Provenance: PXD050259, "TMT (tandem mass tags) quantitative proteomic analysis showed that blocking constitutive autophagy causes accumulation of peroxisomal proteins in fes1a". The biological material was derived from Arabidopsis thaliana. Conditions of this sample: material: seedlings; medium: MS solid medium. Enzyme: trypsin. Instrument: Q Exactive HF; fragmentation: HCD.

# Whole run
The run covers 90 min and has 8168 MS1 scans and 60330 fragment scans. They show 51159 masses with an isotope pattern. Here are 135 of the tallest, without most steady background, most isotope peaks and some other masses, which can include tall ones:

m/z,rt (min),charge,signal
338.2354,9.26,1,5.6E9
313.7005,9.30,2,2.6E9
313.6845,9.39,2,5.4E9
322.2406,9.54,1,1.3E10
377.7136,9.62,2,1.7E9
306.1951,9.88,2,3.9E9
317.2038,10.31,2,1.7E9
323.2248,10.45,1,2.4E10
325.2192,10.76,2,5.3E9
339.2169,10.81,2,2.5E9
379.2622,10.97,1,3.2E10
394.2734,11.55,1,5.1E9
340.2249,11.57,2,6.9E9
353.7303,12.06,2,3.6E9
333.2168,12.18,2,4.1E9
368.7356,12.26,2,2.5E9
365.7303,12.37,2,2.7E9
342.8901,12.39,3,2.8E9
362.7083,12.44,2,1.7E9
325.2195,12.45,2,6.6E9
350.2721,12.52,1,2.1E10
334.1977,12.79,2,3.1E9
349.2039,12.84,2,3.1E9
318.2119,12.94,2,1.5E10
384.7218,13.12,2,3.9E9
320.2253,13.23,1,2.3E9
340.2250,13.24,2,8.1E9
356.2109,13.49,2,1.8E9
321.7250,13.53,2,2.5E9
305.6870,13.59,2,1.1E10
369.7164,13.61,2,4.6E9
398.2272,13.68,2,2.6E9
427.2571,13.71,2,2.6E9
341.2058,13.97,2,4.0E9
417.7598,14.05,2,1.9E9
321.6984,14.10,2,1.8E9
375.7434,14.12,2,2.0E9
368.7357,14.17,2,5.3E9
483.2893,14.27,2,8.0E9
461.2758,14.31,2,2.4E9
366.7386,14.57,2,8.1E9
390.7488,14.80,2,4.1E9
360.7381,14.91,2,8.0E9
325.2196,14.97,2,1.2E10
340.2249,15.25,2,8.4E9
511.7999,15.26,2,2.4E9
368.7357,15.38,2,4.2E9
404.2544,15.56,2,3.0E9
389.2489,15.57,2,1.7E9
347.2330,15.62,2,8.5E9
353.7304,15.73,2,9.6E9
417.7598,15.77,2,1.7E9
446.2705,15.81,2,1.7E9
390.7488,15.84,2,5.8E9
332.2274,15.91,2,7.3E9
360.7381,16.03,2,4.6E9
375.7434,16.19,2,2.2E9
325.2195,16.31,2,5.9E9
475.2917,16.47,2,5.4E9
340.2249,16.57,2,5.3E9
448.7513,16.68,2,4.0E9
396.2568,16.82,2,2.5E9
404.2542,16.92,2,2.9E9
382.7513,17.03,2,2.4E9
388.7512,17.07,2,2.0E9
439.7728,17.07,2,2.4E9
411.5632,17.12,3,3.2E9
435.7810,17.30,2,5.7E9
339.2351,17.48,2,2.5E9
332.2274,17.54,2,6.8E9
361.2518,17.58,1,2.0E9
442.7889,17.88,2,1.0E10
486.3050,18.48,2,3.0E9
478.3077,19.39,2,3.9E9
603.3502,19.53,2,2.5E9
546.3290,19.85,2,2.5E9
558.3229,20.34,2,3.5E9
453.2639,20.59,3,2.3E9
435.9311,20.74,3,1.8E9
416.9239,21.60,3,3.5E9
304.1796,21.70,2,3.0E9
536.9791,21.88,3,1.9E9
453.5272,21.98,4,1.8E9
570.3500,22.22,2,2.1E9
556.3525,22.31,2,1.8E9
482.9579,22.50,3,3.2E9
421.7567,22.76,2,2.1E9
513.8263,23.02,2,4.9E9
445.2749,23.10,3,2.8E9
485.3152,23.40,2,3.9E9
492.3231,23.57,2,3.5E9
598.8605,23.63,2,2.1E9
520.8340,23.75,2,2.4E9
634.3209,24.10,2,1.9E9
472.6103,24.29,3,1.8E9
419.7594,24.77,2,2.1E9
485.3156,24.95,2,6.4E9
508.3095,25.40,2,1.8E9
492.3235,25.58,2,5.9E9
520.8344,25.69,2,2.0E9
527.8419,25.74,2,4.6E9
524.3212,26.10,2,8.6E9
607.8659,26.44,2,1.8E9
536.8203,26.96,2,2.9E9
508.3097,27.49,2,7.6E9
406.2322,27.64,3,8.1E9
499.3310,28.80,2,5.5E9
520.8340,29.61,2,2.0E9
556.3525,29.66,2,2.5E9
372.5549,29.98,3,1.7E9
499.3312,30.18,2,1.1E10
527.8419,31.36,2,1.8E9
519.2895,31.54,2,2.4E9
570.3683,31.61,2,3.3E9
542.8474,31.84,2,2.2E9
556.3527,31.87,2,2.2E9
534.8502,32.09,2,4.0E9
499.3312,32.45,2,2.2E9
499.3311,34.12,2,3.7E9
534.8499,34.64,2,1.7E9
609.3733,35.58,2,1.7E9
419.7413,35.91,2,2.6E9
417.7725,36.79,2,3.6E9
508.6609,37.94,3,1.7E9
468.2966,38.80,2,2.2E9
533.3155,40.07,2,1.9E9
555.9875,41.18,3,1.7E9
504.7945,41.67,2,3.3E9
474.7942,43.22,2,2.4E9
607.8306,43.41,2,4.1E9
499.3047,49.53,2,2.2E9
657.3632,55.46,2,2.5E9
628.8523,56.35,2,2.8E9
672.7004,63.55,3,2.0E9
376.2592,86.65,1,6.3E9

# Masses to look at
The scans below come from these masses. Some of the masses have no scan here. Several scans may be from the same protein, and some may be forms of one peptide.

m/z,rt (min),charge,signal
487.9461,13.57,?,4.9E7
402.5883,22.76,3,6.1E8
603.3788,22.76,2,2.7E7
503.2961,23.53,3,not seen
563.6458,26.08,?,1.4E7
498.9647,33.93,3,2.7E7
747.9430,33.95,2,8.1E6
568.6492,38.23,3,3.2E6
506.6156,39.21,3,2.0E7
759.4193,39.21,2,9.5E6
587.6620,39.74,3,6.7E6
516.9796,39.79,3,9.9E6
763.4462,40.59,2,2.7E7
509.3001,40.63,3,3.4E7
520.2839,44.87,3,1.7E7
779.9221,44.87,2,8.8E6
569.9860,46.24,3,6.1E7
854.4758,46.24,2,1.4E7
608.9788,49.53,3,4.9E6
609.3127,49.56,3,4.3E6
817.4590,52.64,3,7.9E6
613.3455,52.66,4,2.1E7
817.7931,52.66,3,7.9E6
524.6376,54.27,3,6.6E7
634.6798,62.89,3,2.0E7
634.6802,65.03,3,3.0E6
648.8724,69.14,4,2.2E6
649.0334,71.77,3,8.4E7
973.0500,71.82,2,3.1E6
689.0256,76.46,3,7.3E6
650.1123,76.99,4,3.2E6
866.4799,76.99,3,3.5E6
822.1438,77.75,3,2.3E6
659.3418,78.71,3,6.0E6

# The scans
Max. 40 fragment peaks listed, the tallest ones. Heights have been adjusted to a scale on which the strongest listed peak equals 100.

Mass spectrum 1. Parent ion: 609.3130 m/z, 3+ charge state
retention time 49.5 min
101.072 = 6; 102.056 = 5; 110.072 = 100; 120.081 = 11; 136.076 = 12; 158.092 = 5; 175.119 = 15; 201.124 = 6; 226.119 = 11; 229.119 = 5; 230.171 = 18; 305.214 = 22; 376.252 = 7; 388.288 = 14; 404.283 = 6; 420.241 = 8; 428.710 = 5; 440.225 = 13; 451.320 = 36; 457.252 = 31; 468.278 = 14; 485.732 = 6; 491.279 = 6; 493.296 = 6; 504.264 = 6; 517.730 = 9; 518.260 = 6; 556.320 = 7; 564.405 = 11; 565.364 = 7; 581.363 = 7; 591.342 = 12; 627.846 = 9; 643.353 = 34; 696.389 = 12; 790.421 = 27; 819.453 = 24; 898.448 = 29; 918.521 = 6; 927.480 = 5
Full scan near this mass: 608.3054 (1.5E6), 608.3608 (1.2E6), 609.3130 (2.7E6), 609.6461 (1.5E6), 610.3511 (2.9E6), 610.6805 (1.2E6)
Rank 1: (+304.21)-YIDSDHFSVPQGR picked at isotope +1
Probability correct: 0.99
Source protein: Protein BIIDXI (BDX, Q8LAR0)
Matched peaks:
m/z 101.072: Q immonium
m/z 110.072: H immonium
m/z 120.081: F immonium
m/z 136.076: Y immonium
m/z 158.092: y1-NH3
m/z 175.119: y1
m/z 201.124: int. ID-CO
m/z 226.119: int. PQ
m/z 229.119: int. ID
m/z 305.214: cleaved tag
m/z 440.225: y4-NH3
m/z 457.252: y4
m/z 468.278: b1
m/z 518.260: b6++
m/z 556.320: y5
m/z 581.363: b2
m/z 643.353: y6
m/z 696.389: b3
m/z 790.421: y7
m/z 898.448: b5
m/z 927.480: y8

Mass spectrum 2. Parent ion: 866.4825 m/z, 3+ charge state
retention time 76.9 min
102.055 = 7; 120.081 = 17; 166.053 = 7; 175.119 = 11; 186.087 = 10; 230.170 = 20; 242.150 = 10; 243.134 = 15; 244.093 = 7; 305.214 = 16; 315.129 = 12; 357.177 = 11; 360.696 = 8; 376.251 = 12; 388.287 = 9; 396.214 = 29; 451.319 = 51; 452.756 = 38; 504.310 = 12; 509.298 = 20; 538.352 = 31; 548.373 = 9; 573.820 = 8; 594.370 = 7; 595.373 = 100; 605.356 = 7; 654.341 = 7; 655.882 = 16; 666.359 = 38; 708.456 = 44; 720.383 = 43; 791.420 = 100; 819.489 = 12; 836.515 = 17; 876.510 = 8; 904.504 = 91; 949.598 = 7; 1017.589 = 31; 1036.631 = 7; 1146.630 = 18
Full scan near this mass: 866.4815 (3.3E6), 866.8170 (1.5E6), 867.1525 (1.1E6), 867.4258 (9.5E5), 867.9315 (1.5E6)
Rank 1: (+304.21)-AGATDAILENAETSLQLGSK(+304.21)
Probability correct: 0.99
Source protein: K(+) efflux antiporter 3, chloroplastic (KEA3, Q9M0Z3)
Matched peaks:
m/z 102.055: E immonium
m/z 186.087: int. NA
m/z 242.150: int. LQ
m/z 243.134: int. LE
m/z 244.093: int. EN
m/z 305.214: cleaved tag
m/z 315.129: int. ENA
m/z 357.177: int. LEN
m/z 376.251: b1
m/z 451.319: y1
m/z 504.310: b3
m/z 538.352: y2
m/z 595.373: y3
m/z 605.356: b4
m/z 708.456: y4
m/z 720.383: b5
m/z 791.420: b6
m/z 819.489: y5-NH3
m/z 836.515: y5
m/z 876.510: a7
m/z 904.504: b7
m/z 949.598: y6
m/z 1017.589: b8
m/z 1036.631: y7
m/z 1146.630: b9

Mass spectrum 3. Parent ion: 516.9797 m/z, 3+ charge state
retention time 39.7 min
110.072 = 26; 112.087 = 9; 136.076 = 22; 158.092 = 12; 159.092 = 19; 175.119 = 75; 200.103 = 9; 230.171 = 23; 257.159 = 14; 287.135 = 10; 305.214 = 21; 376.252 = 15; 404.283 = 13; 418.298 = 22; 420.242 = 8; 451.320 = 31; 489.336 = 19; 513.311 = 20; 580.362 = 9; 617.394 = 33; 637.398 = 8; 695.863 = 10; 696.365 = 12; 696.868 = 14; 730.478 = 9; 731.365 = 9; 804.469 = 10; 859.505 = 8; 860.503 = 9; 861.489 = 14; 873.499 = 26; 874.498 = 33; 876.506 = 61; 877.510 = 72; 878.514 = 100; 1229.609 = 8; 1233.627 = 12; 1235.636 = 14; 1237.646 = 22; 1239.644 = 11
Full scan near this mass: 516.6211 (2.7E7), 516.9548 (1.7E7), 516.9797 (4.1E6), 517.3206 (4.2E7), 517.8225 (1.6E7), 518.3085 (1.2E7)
Rank 1: (+304.21)-AHIETLEK(+304.21)
Probability correct: 0.90
Source protein: Protein OVEREXPRESSOR OF CATIONIC PEROXIDASE 3 (OCP3, Q8H0V5)
Matched peaks:
m/z 110.072: H immonium
m/z 257.159: b2++
m/z 305.214: cleaved tag
m/z 376.252: b1
m/z 451.320: y1
m/z 513.311: b2
m/z 580.362: y2

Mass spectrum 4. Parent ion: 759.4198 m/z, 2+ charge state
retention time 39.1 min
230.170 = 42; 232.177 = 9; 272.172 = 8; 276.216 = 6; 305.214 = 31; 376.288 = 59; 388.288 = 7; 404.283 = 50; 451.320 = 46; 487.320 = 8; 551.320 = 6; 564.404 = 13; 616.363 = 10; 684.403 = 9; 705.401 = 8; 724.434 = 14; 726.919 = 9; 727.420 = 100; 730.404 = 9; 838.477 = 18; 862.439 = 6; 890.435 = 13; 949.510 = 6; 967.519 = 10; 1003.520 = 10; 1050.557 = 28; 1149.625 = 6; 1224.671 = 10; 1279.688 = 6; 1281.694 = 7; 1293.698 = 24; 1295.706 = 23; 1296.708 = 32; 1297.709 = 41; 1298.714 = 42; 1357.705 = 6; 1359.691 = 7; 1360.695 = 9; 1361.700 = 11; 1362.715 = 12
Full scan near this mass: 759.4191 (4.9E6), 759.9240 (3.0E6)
Rank 1: (+304.21)-VM(+15.99)ENC(+57.02)LK(+304.21)
Probability correct: 0.99
Source protein: GDP-mannose 3,5-epimerase (At5g28840, Q93VR3)
Matched peaks:
m/z 305.214: cleaved tag
m/z 376.288: a1
m/z 404.283: b1
m/z 451.320: y1
m/z 487.320: b2-CH4SO
m/z 551.320: b2
m/z 564.404: y2
m/z 616.363: b3-CH4SO
m/z 724.434: y3
m/z 727.420: prec-CH4SO++
m/z 730.404: b4-CH4SO
m/z 838.477: y4
m/z 890.435: b5-CH4SO
m/z 949.510: y5-H2O
m/z 967.519: y5
m/z 1003.520: b6-CH4SO
m/z 1050.557: y6-CH4SO

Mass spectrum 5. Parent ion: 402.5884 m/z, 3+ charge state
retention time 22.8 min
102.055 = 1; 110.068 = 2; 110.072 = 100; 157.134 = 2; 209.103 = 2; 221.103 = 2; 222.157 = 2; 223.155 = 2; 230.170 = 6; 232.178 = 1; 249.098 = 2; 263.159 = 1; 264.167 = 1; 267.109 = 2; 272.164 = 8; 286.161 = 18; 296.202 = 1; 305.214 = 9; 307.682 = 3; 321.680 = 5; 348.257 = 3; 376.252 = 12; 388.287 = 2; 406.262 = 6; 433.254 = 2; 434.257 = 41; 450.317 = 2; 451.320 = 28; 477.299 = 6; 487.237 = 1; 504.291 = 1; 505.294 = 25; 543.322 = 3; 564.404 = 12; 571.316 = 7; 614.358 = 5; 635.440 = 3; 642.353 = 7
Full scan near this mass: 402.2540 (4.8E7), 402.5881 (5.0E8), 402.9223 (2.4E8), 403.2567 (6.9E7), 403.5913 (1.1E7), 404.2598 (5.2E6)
Rank 1: TIGLWALK(+304.21)
Probability correct: 0.95
Source protein: Probable mitochondrial saccharopine dehydrogenase-like oxidoreductase At5g39410 (At5g39410, Q8LGI2)
Matched peaks:
m/z 272.164: b3
m/z 305.214: cleaved tag
m/z 451.320: y1
m/z 564.404: y2
m/z 571.316: b5
m/z 635.440: y3
m/z 642.353: b6

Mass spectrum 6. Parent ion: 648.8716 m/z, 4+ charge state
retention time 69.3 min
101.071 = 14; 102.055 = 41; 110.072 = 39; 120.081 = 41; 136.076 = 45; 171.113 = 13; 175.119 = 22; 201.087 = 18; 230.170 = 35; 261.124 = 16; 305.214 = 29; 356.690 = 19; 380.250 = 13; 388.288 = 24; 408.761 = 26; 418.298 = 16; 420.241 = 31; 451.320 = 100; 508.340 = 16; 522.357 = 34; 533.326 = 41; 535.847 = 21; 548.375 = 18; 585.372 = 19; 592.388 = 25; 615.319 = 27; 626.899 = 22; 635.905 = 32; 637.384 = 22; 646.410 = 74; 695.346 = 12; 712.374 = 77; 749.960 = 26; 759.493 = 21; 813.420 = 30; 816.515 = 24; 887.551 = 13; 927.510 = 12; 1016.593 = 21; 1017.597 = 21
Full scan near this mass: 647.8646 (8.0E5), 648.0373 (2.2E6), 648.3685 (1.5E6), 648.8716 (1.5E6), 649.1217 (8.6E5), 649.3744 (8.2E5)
Rank 1: (+304.21)-K(+304.21)YGLLSVEEAEQDAK(+304.21)
Probability correct: 0.99
Source protein: RAN GTPase-activating protein 1 (RANGAP1, Q9LE82)
Matched peaks:
m/z 101.071: Q immonium
m/z 102.055: E immonium
m/z 136.076: Y immonium
m/z 305.214: cleaved tag
m/z 451.320: y1
m/z 522.357: y2
m/z 535.847: b4++
m/z 592.388: b5++
m/z 626.899: b6-H2O++
m/z 635.905: b6++
m/z 637.384: y3
m/z 749.960: b8++

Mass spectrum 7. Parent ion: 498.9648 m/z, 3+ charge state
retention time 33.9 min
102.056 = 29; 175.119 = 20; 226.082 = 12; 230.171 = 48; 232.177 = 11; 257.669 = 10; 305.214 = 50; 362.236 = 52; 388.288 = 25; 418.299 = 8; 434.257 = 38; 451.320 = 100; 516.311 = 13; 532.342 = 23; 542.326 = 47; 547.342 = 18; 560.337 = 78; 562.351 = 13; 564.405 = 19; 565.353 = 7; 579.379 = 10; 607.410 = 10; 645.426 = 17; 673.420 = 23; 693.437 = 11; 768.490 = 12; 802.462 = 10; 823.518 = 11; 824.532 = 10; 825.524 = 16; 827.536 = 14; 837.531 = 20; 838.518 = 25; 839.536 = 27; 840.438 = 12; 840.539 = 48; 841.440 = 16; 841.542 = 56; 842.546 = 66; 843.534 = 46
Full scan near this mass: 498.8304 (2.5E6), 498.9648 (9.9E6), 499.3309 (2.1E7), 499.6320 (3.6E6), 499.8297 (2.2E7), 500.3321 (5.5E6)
Rank 1: (+304.21)-GPTLENQK(+304.21)
Probability correct: 0.99
Source protein: Probable mitochondrial saccharopine dehydrogenase-like oxidoreductase At5g39410 (At5g39410, Q8LGI2)
Matched peaks:
m/z 102.056: E immonium
m/z 305.214: cleaved tag
m/z 362.236: b1
m/z 451.320: y1
m/z 532.342: a3
m/z 542.326: b3-H2O
m/z 560.337: b3
m/z 562.351: y2-NH3
m/z 579.379: y2
m/z 645.426: a4
m/z 673.420: b4
m/z 802.462: b5

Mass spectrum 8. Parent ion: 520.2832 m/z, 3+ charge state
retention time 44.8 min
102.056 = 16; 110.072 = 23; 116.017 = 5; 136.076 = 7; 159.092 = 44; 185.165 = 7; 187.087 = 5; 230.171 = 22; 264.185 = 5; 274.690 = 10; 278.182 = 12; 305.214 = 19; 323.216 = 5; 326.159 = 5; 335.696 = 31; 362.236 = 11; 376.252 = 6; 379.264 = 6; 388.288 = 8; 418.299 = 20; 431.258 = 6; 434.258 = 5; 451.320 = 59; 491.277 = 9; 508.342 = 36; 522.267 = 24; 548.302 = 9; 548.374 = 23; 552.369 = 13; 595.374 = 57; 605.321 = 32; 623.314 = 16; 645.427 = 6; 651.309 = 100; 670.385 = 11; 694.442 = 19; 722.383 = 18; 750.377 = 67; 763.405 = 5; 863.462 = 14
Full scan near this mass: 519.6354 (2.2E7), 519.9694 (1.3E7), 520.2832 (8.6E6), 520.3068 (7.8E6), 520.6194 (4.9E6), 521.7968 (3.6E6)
Rank 1: (+304.21)-ADGGWDTTK(+304.21)
Probability correct: 0.99
Source protein: Protein transport protein SEC13 homolog A (SEC13A, Q9SRI1)
Matched peaks:
m/z 159.092: W immonium
m/z 305.214: cleaved tag
m/z 376.252: b1
m/z 451.320: y1
m/z 491.277: b2
m/z 548.302: b3
m/z 552.369: y2
m/z 605.321: b4
Likely also present: (+304.21)-GC(+57.02)EVIVSGK(+304.21) (3+, m/z 519.64): y2 508.342, b2 522.267, y3 595.374, b3 651.309, y4 694.442, b4 750.377, b5 863.462

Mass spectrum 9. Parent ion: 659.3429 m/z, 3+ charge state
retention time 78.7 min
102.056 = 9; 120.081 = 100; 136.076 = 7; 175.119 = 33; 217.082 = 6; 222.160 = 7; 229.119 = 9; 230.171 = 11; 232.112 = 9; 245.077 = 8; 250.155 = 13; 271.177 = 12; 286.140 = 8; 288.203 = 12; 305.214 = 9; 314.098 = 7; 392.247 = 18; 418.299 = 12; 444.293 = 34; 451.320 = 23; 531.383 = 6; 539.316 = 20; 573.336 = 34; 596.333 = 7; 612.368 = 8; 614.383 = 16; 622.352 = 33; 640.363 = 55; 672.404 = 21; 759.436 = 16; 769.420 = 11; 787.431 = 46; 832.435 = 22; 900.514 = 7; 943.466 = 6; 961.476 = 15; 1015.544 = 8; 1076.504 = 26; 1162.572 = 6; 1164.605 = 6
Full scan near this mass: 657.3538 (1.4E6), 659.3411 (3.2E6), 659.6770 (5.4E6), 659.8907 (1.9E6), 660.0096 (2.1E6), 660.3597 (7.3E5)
Rank 1: (+304.21)-SFTFIDEC(+57.02)VEGVLR
Probability correct: 0.99
Source protein: GDP-mannose 3,5-epimerase (At5g28840, Q93VR3)
Matched peaks:
m/z 102.056: E immonium
m/z 120.081: F immonium
m/z 175.119: y1
m/z 217.082: int. DE-CO
m/z 229.119: int. ID
m/z 245.077: int. DE
m/z 271.177: y2-NH3
m/z 286.140: int. VEG
m/z 288.203: y2
m/z 305.214: cleaved tag
m/z 392.247: b1
m/z 444.293: y4
m/z 539.316: b2
m/z 573.336: y5
m/z 612.368: a3
m/z 622.352: b3-H2O
m/z 640.363: b3
m/z 672.404: y6
m/z 759.436: a4
m/z 769.420: b4-H2O
m/z 787.431: b4
m/z 832.435: y7
m/z 900.514: b5
m/z 943.466: y8-H2O
m/z 961.476: y8
m/z 1015.544: b6
m/z 1076.504: y9

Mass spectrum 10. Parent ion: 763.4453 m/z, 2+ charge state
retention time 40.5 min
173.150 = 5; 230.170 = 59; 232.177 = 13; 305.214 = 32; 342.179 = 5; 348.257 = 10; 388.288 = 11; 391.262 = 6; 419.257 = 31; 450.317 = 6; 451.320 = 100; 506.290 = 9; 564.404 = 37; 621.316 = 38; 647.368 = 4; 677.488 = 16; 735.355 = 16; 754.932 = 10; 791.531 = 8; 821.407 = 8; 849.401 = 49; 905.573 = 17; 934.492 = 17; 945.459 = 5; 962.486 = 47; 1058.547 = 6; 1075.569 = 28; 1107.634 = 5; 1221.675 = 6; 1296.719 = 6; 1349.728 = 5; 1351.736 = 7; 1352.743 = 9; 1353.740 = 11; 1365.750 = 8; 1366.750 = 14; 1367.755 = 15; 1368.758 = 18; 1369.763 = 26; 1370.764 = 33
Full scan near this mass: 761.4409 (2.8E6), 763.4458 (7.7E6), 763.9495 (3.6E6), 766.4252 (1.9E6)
Rank 1: (+304.21)-NSDNNLIK(+304.21)
Probability correct: 0.99
Source protein: GDP-mannose 3,5-epimerase (At5g28840, Q93VR3)
Matched peaks:
m/z 305.214: cleaved tag
m/z 342.179: int. NNL
m/z 391.262: a1
m/z 419.257: b1
m/z 451.320: y1
m/z 506.290: b2
m/z 564.404: y2
m/z 621.316: b3
m/z 677.488: y3
m/z 735.355: b4
m/z 754.932: prec-NH3++
m/z 791.531: y4
m/z 821.407: a5
m/z 849.401: b5
m/z 905.573: y5
m/z 934.492: a6
m/z 945.459: b6-NH3
m/z 962.486: b6
m/z 1058.547: b7-NH3
m/z 1075.569: b7
m/z 1107.634: y7

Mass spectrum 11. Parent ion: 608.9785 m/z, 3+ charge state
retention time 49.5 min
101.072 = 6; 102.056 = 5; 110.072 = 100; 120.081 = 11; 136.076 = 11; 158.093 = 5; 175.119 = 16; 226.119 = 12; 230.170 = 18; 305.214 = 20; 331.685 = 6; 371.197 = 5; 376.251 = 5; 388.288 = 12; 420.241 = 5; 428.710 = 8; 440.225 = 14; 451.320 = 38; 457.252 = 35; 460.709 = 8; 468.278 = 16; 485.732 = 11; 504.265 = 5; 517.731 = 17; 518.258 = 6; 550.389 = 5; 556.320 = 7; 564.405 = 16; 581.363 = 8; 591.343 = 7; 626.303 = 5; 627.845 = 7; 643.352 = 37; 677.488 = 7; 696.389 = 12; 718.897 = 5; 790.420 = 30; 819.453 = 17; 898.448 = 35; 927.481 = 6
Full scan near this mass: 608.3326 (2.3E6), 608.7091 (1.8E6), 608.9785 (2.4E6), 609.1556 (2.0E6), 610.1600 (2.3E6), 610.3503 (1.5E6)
Rank 1: (+304.21)-YIDSDHFSVPQGR
Probability correct: 0.99
Source protein: Protein BIIDXI (BDX, Q8LAR0)
Matched peaks:
m/z 101.072: Q immonium
m/z 110.072: H immonium
m/z 120.081: F immonium
m/z 136.076: Y immonium
m/z 158.093: y1-NH3
m/z 175.119: y1
m/z 226.119: int. PQ
m/z 305.214: cleaved tag
m/z 440.225: y4-NH3
m/z 457.252: y4
m/z 468.278: b1
m/z 518.258: b6++
m/z 556.320: y5
m/z 581.363: b2
m/z 626.303: b8-H2O++
m/z 643.352: y6
m/z 696.389: b3
m/z 790.420: y7
m/z 898.448: b5
m/z 927.481: y8

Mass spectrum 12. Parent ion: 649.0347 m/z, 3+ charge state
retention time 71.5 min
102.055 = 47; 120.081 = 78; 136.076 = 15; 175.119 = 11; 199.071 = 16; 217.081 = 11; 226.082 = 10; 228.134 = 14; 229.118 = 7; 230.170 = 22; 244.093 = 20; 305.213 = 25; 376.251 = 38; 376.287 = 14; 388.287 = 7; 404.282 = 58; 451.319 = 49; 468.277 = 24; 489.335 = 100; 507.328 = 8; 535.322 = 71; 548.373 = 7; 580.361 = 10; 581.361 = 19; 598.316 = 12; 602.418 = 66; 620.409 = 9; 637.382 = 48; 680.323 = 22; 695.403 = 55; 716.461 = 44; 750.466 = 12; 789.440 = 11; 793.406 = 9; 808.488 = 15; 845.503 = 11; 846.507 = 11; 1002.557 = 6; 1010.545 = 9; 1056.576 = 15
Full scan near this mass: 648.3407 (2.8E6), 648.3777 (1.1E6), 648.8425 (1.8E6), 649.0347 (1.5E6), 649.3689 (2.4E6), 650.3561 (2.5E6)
Rank 1: (+304.21)-YLNLSDNALGEK(+304.21)
Probability correct: 0.99
Source protein: RAN GTPase-activating protein 1 (RANGAP1, Q9LE82)
Matched peaks:
m/z 102.055: E immonium
m/z 136.076: Y immonium
m/z 305.213: cleaved tag
m/z 451.319: y1
m/z 468.277: b1
m/z 580.361: y2
m/z 581.361: b2
m/z 637.382: y3
m/z 695.403: b3
m/z 750.466: y4
m/z 808.488: b4
m/z 1010.545: b6

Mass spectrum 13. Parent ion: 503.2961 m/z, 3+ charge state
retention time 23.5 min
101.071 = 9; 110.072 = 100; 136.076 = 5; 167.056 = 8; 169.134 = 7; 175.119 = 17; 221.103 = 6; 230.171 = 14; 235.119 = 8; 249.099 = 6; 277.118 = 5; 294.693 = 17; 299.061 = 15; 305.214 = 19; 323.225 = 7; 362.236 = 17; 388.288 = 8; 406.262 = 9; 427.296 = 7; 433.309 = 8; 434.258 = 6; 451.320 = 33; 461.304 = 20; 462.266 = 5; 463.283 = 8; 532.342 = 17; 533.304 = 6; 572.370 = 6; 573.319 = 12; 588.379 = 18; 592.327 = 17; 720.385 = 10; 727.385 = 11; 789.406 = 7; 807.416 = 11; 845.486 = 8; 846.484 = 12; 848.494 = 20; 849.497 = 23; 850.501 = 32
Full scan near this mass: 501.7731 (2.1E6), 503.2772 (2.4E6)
Rank 1: (+304.21)-TGEQSIHK(+304.21)
Probability correct: 0.99
Source protein: Vacuolar sorting protein 18 (VPS18, F4IDS7)
Matched peaks:
m/z 101.071: Q immonium
m/z 110.072: H immonium
m/z 294.693: y2++
m/z 305.214: cleaved tag
m/z 406.262: b1
m/z 433.309: y1-H2O
m/z 451.320: y1
m/z 463.283: b2
m/z 588.379: y2
m/z 592.327: b3
m/z 720.385: b4
m/z 789.406: b5-H2O
m/z 807.416: b5

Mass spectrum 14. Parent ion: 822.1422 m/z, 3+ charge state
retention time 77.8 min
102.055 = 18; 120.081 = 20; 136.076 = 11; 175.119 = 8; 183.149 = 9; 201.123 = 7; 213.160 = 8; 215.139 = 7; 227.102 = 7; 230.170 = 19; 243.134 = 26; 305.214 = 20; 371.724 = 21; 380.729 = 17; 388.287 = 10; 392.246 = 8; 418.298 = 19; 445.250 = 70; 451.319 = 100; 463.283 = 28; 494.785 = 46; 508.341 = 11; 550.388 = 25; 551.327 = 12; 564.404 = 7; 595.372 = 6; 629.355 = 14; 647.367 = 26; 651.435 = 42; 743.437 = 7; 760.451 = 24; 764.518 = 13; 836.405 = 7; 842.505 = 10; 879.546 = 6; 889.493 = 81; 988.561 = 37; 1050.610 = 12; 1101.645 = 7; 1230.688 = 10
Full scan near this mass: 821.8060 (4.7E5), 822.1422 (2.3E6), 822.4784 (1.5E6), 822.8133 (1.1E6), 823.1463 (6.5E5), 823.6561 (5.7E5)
Rank 1: (+304.21)-SAPSLEVLELAGNDITVK(+304.21)
Probability correct: 0.99
Source protein: RAN GTPase-activating protein 1 (RANGAP1, Q9LE82)
Matched peaks:
m/z 102.055: E immonium
m/z 201.123: int. SL
m/z 213.160: int. VL
m/z 215.139: int. IT
m/z 243.134: int. LE
m/z 305.214: cleaved tag
m/z 392.246: b1
m/z 451.319: y1
m/z 463.283: b2
m/z 550.388: y2
m/z 629.355: b4-H2O
m/z 647.367: b4
m/z 651.435: y3
m/z 760.451: b5
m/z 764.518: y4
m/z 879.546: y5
m/z 889.493: b6
m/z 988.561: b7
m/z 1050.610: y7
m/z 1101.645: b8
m/z 1230.688: b9

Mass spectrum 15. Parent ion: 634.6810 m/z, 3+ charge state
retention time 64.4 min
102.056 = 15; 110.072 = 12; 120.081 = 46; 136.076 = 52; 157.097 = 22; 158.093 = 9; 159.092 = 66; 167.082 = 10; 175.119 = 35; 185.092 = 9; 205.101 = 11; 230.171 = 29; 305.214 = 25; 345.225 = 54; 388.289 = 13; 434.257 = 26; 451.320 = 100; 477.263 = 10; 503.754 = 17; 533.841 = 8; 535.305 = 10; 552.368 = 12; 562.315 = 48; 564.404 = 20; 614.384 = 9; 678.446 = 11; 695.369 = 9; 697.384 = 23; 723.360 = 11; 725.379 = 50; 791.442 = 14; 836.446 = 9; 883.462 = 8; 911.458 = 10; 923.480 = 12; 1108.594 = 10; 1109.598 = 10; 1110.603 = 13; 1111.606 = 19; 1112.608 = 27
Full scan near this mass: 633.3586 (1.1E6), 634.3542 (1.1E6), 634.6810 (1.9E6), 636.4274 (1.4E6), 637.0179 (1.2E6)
Rank 1: (+304.21)-EQYWPSENLK(+304.21)
Probability correct: 0.99
Source protein: GDP-mannose 3,5-epimerase (At5g28840, Q93VR3)
Matched peaks:
m/z 102.056: E immonium
m/z 136.076: Y immonium
m/z 157.097: int. PS-CO
m/z 159.092: W immonium
m/z 167.082: int. PS-H2O
m/z 185.092: int. PS
m/z 305.214: cleaved tag
m/z 434.257: b1
m/z 451.320: y1
m/z 562.315: b2
m/z 564.404: y2
m/z 678.446: y3
m/z 697.384: a3
m/z 725.379: b3
m/z 883.462: a4
m/z 911.458: b4

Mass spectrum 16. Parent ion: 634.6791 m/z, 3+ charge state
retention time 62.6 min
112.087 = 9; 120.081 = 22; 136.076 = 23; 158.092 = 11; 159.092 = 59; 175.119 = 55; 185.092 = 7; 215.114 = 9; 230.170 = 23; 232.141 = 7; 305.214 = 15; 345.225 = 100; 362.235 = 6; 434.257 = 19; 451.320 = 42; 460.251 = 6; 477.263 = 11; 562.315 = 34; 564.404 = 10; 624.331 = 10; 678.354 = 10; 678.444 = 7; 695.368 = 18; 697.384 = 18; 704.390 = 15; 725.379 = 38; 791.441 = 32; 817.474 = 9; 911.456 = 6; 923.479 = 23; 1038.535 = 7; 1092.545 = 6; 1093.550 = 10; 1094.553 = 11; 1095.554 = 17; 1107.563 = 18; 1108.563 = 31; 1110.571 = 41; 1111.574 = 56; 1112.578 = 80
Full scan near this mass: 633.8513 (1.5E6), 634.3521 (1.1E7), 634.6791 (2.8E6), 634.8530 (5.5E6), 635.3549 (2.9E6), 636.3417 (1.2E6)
The same precursor as scan 15, but 2 min earlier. Recurring here: that scan's b1, b2, b3, b4, y1, y2 and y3.
Rank 1: (+304.21)-EQYWPSENLK(+304.21)
Probability correct: 0.99
Source protein: GDP-mannose 3,5-epimerase (At5g28840, Q93VR3)
Matched peaks:
m/z 136.076: Y immonium
m/z 159.092: W immonium
m/z 305.214: cleaved tag
m/z 434.257: b1
m/z 451.320: y1
m/z 562.315: b2
m/z 564.404: y2
m/z 678.444: y3
m/z 697.384: a3
m/z 725.379: b3
m/z 911.456: b4
Likely also present: (+304.21)-GDFAIDIGR (2+, m/z 634.35): y1 175.119, y2 232.141, y3 345.225, y4 460.251, b2 477.263, b3 624.331, b4 695.368, y7 791.441, b6 923.479

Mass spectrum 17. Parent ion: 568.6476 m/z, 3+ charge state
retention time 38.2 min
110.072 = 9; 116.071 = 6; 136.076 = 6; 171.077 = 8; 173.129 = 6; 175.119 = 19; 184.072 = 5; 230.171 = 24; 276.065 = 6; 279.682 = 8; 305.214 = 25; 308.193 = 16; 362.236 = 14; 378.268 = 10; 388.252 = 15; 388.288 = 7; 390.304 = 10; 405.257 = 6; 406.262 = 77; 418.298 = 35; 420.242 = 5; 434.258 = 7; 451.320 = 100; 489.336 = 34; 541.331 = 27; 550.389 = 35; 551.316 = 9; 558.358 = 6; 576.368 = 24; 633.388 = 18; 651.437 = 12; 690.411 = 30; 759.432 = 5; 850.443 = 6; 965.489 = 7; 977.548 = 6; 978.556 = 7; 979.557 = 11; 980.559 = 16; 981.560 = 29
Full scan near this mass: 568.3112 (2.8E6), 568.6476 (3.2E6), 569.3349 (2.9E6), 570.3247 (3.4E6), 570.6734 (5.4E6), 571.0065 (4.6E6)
Rank 1: (+304.21)-LASGGC(+57.02)DSTVK(+304.21) picked at isotope +1
Probability correct: 0.99
Source protein: Protein transport protein SEC13 homolog A (SEC13A, Q9SRI1)
Matched peaks:
m/z 276.065: int. C(+57.02)D
m/z 305.214: cleaved tag
m/z 390.304: a1
m/z 418.298: b1
m/z 451.320: y1
m/z 489.336: b2
m/z 550.389: y2
m/z 558.358: b3-H2O
m/z 576.368: b3
m/z 633.388: b4
m/z 651.437: y3
m/z 690.411: b5
m/z 850.443: b6

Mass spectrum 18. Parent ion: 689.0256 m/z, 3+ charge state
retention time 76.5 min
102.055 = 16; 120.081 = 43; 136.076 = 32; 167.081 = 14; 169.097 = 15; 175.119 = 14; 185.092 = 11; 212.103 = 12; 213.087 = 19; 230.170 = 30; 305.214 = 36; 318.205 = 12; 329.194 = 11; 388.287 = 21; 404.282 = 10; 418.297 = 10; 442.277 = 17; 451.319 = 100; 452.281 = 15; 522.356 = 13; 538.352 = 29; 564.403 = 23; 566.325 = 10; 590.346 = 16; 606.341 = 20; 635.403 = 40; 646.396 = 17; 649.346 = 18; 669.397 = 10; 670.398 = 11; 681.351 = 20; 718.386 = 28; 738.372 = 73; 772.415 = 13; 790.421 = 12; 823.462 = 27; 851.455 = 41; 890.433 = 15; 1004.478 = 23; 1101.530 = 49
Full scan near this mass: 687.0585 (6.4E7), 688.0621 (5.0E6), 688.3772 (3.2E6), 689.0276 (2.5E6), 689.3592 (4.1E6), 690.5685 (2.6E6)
Rank 1: (+304.21)-FNDGLLPNGDFELGPR
Probability correct: 0.99
Source protein: Protein BIIDXI (BDX, Q8LAR0)
Matched peaks:
m/z 102.055: E immonium
m/z 120.081: F immonium
m/z 175.119: y1
m/z 305.214: cleaved tag
m/z 329.194: y3
m/z 442.277: y4
m/z 452.281: b1
m/z 566.325: b2
m/z 681.351: b3
m/z 718.386: y6
m/z 738.372: b4
m/z 823.462: a5
m/z 851.455: b5
m/z 890.433: y8
m/z 1004.478: y9
m/z 1101.530: y10

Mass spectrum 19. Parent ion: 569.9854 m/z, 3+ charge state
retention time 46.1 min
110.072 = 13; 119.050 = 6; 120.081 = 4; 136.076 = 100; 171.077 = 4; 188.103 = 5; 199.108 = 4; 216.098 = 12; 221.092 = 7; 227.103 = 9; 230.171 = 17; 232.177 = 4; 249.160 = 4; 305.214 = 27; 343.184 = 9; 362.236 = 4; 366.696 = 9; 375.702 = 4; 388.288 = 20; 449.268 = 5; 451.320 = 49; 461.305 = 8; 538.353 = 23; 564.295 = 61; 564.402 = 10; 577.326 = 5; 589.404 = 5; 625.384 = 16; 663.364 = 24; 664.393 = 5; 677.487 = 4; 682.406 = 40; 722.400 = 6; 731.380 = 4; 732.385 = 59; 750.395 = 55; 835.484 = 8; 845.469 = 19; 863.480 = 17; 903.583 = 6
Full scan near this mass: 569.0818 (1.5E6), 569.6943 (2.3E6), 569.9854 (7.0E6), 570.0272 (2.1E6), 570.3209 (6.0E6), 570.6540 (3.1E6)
Rank 1: (+304.21)-GSDVSLYGSSK(+304.21)
Probability correct: 0.99
Source protein: GDP-mannose 3,5-epimerase (At5g28840, Q93VR3)
Matched peaks:
m/z 136.076: Y immonium
m/z 221.092: int. YG
m/z 305.214: cleaved tag
m/z 362.236: b1
m/z 449.268: b2
m/z 451.320: y1
m/z 538.353: y2
m/z 564.295: b3
m/z 625.384: y3
m/z 663.364: b4
m/z 664.393: y4-H2O
m/z 682.406: y4
m/z 722.400: a5
m/z 732.385: b5-H2O
m/z 750.395: b5
m/z 835.484: a6
m/z 845.469: y5
m/z 863.480: b6

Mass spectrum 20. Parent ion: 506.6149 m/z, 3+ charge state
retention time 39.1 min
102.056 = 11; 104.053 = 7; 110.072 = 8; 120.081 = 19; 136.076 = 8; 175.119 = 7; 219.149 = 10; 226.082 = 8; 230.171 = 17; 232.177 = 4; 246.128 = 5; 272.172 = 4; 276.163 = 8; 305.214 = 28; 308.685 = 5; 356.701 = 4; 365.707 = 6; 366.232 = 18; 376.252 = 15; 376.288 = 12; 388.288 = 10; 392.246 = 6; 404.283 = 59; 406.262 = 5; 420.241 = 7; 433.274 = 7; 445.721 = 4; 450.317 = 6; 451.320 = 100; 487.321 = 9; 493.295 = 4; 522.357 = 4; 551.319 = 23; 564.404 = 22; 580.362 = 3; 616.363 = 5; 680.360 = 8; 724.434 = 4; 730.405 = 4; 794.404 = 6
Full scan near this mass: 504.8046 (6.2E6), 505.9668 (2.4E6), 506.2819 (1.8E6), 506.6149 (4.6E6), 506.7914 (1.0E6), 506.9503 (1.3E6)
Same neutral mass as scan 4, at another charge and at about the same time. The peaks in common include that scan's b1, b2, y1, y2 and y3.
Rank 1: (+304.21)-VM(+15.99)ENC(+57.02)LK(+304.21)
Probability correct: 0.99
Source protein: GDP-mannose 3,5-epimerase (At5g28840, Q93VR3)
Matched peaks:
m/z 102.056: E immonium
m/z 104.053: M immonium
m/z 305.214: cleaved tag
m/z 376.288: a1
m/z 404.283: b1
m/z 451.320: y1
m/z 487.321: b2-CH4SO
m/z 551.319: b2
m/z 564.404: y2
m/z 616.363: b3-CH4SO
m/z 680.360: b3
m/z 724.434: y3
m/z 730.405: b4-CH4SO
m/z 794.404: b4

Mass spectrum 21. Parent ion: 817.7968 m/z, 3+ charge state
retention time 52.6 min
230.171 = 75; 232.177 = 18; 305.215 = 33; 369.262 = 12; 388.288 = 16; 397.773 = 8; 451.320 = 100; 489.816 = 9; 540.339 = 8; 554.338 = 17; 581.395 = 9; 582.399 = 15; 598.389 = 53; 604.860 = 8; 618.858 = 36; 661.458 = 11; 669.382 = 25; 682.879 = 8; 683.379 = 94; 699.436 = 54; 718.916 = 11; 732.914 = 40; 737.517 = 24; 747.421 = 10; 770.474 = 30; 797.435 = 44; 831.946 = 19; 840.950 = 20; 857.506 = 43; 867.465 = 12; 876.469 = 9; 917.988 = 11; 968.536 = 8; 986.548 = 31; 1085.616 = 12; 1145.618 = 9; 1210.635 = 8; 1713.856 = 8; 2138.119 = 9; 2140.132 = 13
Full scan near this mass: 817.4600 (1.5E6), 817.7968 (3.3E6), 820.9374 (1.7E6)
Rank 1: (+304.21)-K(+304.21)GPSEEEVESATFK(+304.21) picked at isotope +1
Probability correct: 0.99
Source protein: Probable mitochondrial saccharopine dehydrogenase-like oxidoreductase At5g39410 (At5g39410, Q8LGI2)
Matched peaks:
m/z 305.215: cleaved tag
m/z 369.262: b1++
m/z 397.773: b2++
m/z 451.320: y1
m/z 489.816: b4++
m/z 554.338: b5++
m/z 598.389: y2
m/z 618.858: b6++
m/z 683.379: b7++
m/z 699.436: y3
m/z 732.914: b8++
m/z 737.517: b1
m/z 770.474: y4
m/z 797.435: b9++
m/z 831.946: b10-H2O++
m/z 840.950: b10++
m/z 857.506: y5
m/z 867.465: b11-H2O++
m/z 876.469: b11++
m/z 917.988: b12-H2O++
m/z 968.536: y6-H2O
m/z 986.548: y6
m/z 1085.616: y7
m/z 1713.856: y13

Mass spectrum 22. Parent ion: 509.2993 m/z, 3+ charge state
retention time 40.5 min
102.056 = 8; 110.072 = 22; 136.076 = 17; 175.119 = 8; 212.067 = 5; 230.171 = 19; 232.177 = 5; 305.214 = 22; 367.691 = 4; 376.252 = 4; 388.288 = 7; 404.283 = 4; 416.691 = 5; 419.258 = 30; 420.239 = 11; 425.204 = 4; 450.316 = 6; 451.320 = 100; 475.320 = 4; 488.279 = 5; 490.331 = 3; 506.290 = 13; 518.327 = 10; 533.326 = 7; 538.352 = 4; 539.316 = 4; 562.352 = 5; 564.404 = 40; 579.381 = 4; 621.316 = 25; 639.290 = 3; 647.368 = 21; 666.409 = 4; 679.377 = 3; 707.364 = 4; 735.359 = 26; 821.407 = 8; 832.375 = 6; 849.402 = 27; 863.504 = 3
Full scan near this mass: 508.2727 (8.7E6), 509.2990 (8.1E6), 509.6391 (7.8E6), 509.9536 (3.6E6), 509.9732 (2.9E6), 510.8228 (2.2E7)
The same neutral mass as scan 10, in a different charge state and at about the same time. Shared peaks include that scan's b1, b2, b3, b4, b5, y1 and y2.
Rank 1: (+304.21)-NSDNNLIK(+304.21)
Probability correct: 0.99
Source protein: GDP-mannose 3,5-epimerase (At5g28840, Q93VR3)
Matched peaks:
m/z 305.214: cleaved tag
m/z 419.258: b1
m/z 451.320: y1
m/z 488.279: b2-H2O
m/z 506.290: b2
m/z 564.404: y2
m/z 621.316: b3
m/z 707.364: a4
m/z 735.359: b4
m/z 821.407: a5
m/z 832.375: b5-NH3
m/z 849.402: b5

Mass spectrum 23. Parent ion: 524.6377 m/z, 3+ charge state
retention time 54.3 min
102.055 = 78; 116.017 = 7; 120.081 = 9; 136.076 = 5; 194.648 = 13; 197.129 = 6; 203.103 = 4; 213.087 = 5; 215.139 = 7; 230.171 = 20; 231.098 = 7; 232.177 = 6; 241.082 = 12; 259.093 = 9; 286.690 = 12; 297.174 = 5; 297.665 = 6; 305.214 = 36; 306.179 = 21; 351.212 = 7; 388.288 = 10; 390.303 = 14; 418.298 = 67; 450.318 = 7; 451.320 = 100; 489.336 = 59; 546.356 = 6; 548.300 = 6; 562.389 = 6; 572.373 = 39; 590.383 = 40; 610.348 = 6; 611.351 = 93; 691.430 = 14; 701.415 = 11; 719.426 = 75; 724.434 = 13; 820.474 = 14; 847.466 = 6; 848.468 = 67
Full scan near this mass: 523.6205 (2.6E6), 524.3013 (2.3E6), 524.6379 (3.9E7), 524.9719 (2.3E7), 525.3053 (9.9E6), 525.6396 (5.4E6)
Rank 1: (+304.21)-LATEELC(+57.02)K(+304.21)
Probability correct: 0.99
Source protein: GDP-mannose 3,5-epimerase (At5g28840, Q93VR3)
Matched peaks:
m/z 102.055: E immonium
m/z 203.103: int. TE-CO
m/z 213.087: int. TE-H2O
m/z 231.098: int. TE
m/z 241.082: int. EE-H2O
m/z 259.093: int. EE
m/z 297.665: y2-NH3++
m/z 305.214: cleaved tag
m/z 306.179: y2++
m/z 390.303: a1
m/z 418.298: b1
m/z 451.320: y1
m/z 489.336: b2
m/z 562.389: a3
m/z 572.373: b3-H2O
m/z 590.383: b3
m/z 611.351: y2
m/z 691.430: a4
m/z 701.415: b4-H2O
m/z 719.426: b4
m/z 724.434: y3
m/z 820.474: a5
m/z 848.468: b5

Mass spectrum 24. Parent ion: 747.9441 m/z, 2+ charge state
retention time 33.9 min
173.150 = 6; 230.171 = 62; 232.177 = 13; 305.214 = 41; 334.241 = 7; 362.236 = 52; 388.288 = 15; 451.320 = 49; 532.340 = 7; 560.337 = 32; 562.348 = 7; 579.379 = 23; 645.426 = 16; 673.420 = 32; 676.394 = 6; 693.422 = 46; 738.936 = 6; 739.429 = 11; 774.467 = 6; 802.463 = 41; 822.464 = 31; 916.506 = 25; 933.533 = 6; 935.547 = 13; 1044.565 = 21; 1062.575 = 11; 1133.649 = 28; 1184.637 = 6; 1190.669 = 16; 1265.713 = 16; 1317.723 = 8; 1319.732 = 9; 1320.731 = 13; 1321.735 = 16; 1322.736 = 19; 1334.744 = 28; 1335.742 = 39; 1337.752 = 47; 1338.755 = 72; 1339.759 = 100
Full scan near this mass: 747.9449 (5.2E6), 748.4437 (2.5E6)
Same neutral mass as scan 7, in a different charge state and at about the same time. Shared peaks include that scan's b1, b3, b4, b5, y1 and y2.
Rank 1: (+304.21)-GPTLENQK(+304.21)
Probability correct: 0.99
Source protein: Probable mitochondrial saccharopine dehydrogenase-like oxidoreductase At5g39410 (At5g39410, Q8LGI2)
Matched peaks:
m/z 305.214: cleaved tag
m/z 334.241: a1
m/z 362.236: b1
m/z 451.320: y1
m/z 532.340: a3
m/z 560.337: b3
m/z 562.348: y2-NH3
m/z 579.379: y2
m/z 645.426: a4
m/z 673.420: b4
m/z 676.394: y3-NH3
m/z 693.422: y3
m/z 738.936: prec-H2O++
m/z 739.429: prec-NH3++
m/z 774.467: a5
m/z 802.463: b5
m/z 822.464: y4
m/z 916.506: b6
m/z 935.547: y5
m/z 1044.565: b7
m/z 1133.649: y7

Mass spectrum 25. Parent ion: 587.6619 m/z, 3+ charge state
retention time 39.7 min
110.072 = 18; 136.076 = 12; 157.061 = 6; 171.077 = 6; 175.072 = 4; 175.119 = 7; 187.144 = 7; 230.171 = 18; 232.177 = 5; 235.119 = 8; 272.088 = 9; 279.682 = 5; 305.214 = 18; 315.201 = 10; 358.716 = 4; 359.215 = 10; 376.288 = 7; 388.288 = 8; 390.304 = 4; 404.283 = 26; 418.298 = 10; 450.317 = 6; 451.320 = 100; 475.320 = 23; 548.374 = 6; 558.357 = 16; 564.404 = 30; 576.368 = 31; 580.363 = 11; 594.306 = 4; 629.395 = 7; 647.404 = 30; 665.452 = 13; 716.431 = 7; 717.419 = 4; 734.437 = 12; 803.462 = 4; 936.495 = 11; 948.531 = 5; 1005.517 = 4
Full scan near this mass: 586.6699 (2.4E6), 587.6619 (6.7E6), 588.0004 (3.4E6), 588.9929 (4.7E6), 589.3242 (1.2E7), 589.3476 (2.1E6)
Rank 1: (+304.21)-VATASSDC(+57.02)TIK(+304.21)
Probability correct: 0.99
Source protein: Protein transport protein SEC13 homolog A (SEC13A, Q9SRI1)
Matched peaks:
m/z 157.061: int. SS-H2O
m/z 175.072: int. SS
m/z 305.214: cleaved tag
m/z 376.288: a1
m/z 404.283: b1
m/z 451.320: y1
m/z 475.320: b2
m/z 548.374: a3
m/z 558.357: b3-H2O
m/z 564.404: y2
m/z 576.368: b3
m/z 629.395: b4-H2O
m/z 647.404: b4
m/z 665.452: y3
m/z 716.431: b5-H2O
m/z 734.437: b5
m/z 803.462: b6-H2O
m/z 936.495: b7

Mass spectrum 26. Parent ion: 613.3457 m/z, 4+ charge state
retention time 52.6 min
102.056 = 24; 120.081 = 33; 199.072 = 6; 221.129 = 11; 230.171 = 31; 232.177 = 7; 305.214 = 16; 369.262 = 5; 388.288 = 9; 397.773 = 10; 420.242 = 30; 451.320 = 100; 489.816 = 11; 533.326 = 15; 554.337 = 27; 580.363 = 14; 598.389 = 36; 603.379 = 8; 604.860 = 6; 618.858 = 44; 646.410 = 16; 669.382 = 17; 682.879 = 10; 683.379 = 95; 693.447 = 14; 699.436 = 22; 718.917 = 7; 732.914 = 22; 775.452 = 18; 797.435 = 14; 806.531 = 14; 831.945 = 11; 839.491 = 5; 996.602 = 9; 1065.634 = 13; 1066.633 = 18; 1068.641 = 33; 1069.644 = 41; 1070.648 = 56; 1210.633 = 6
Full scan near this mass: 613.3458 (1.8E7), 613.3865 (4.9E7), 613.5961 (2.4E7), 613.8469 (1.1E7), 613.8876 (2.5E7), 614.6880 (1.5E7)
Rank 1: (+304.21)-K(+304.21)GPSEEEVESATFK(+304.21)
Probability correct: 0.99
Source protein: Probable mitochondrial saccharopine dehydrogenase-like oxidoreductase At5g39410 (At5g39410, Q8LGI2)
Matched peaks:
m/z 102.056: E immonium
m/z 120.081: F immonium
m/z 305.214: cleaved tag
m/z 369.262: b1++
m/z 397.773: b2++
m/z 451.320: y1
m/z 489.816: b4++
m/z 554.337: b5++
m/z 598.389: y2
m/z 618.858: b6++
m/z 683.379: b7++
m/z 699.436: y3
m/z 732.914: b8++
m/z 797.435: b9++
m/z 831.945: b10-H2O++
m/z 839.491: y5-H2O

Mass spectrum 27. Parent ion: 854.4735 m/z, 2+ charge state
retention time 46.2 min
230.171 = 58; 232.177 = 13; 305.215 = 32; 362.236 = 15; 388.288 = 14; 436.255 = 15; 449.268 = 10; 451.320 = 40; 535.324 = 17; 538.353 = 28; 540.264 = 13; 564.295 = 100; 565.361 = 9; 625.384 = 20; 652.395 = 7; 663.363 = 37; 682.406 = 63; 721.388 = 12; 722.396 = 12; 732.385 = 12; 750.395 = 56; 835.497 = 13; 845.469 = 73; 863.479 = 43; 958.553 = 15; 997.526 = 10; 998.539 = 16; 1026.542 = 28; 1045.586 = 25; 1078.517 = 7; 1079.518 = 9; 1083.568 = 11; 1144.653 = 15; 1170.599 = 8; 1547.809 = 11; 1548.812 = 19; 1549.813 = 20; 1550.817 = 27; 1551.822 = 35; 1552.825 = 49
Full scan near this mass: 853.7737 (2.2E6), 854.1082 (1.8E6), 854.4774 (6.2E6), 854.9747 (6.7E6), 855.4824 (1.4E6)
The same neutral mass as scan 19, at another charge and at about the same time. Recurring here: that scan's b4, b5, b6, y1, y2, y3, y4 and y5.
Rank 1: (+304.21)-GSDVSLYGSSK(+304.21)
Probability correct: 0.99
Source protein: GDP-mannose 3,5-epimerase (At5g28840, Q93VR3)
Matched peaks:
m/z 305.215: cleaved tag
m/z 362.236: b1
m/z 449.268: b2
m/z 451.320: y1
m/z 538.353: y2
m/z 564.295: b3
m/z 625.384: y3
m/z 663.363: b4
m/z 682.406: y4
m/z 722.396: a5
m/z 732.385: b5-H2O
m/z 750.395: b5
m/z 845.469: y5
m/z 863.479: b6
m/z 958.553: y6
m/z 1026.542: b7
m/z 1045.586: y7
m/z 1083.568: b8
m/z 1144.653: y8
m/z 1170.599: b9

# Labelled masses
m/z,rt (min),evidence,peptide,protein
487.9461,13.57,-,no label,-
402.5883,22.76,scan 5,TIGLWALK(+304.21),At5g39410
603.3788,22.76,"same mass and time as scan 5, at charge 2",TIGLWALK(+304.21),At5g39410
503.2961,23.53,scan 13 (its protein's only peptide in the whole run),(+304.21)-TGEQSIHK(+304.21),VPS18 (rests on one peptide)
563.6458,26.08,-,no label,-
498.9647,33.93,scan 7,(+304.21)-GPTLENQK(+304.21),At5g39410
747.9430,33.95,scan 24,(+304.21)-GPTLENQK(+304.21),At5g39410
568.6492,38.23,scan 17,(+304.21)-LASGGC(+57.02)DSTVK(+304.21) picked at isotope +1,SEC13A
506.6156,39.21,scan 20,(+304.21)-VM(+15.99)ENC(+57.02)LK(+304.21),At5g28840
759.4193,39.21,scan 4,(+304.21)-VM(+15.99)ENC(+57.02)LK(+304.21),At5g28840
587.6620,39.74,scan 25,(+304.21)-VATASSDC(+57.02)TIK(+304.21),SEC13A
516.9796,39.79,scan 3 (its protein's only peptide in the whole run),(+304.21)-AHIETLEK(+304.21),OCP3 (rests on one peptide)
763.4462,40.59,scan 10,(+304.21)-NSDNNLIK(+304.21),At5g28840
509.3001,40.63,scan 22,(+304.21)-NSDNNLIK(+304.21),At5g28840
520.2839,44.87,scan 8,(+304.21)-ADGGWDTTK(+304.21),SEC13A
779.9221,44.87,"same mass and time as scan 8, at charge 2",(+304.21)-ADGGWDTTK(+304.21),SEC13A
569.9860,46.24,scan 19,(+304.21)-GSDVSLYGSSK(+304.21),At5g28840
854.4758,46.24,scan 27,(+304.21)-GSDVSLYGSSK(+304.21),At5g28840
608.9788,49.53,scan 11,(+304.21)-YIDSDHFSVPQGR,BDX
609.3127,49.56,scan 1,(+304.21)-YIDSDHFSVPQGR picked at isotope +1,BDX
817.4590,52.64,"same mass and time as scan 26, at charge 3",(+304.21)-K(+304.21)GPSEEEVESATFK(+304.21),At5g39410
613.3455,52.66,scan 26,(+304.21)-K(+304.21)GPSEEEVESATFK(+304.21),At5g39410
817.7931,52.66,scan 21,(+304.21)-K(+304.21)GPSEEEVESATFK(+304.21) picked at isotope +1,At5g39410
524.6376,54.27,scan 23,(+304.21)-LATEELC(+57.02)K(+304.21),At5g28840
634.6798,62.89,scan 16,(+304.21)-EQYWPSENLK(+304.21),At5g28840
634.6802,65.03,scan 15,(+304.21)-EQYWPSENLK(+304.21),At5g28840
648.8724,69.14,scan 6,(+304.21)-K(+304.21)YGLLSVEEAEQDAK(+304.21),RANGAP1
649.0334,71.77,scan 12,(+304.21)-YLNLSDNALGEK(+304.21),RANGAP1
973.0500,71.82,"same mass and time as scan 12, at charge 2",(+304.21)-YLNLSDNALGEK(+304.21),RANGAP1
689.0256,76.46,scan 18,(+304.21)-FNDGLLPNGDFELGPR,BDX
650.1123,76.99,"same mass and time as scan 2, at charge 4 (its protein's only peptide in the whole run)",(+304.21)-AGATDAILENAETSLQLGSK(+304.21),KEA3 (rests on one peptide)
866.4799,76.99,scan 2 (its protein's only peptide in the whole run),(+304.21)-AGATDAILENAETSLQLGSK(+304.21),KEA3 (rests on one peptide)
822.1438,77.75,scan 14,(+304.21)-SAPSLEVLELAGNDITVK(+304.21),RANGAP1
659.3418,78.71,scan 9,(+304.21)-SFTFIDEC(+57.02)VEGVLR,At5g28840

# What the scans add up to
- Scans 1, 11 and 18: 2 peptides of Protein BIIDXI (BDX, Q8LAR0). These scans cover residues 22-37 and 239-251 of its 365 residues.
- Scans 4, 9, 10, 15, 16, 19, 20, 22, 23 and 27: 6 peptides of GDP-mannose 3,5-epimerase (At5g28840, Q93VR3). These scans cover residues 20-29, 81-87, 179-186, 244-257, 307-314 and 347-357 of its 377 residues.
- Scans 5, 7, 21, 24 and 26: 3 peptides of Probable mitochondrial saccharopine dehydrogenase-like oxidoreductase At5g39410 (At5g39410, Q8LGI2). These scans cover residues 233-248 and 346-359 of its 454 residues.
- Scans 6, 12 and 14: 3 peptides of RAN GTPase-activating protein 1 (RANGAP1, Q9LE82). These scans cover residues 45-59, 213-224 and 376-393 of its 535 residues.
- Scans 8, 17 and 25: 3 peptides of Protein transport protein SEC13 homolog A (SEC13A, Q9SRI1). These scans cover residues 26-36, 136-144 and 179-189 of its 302 residues.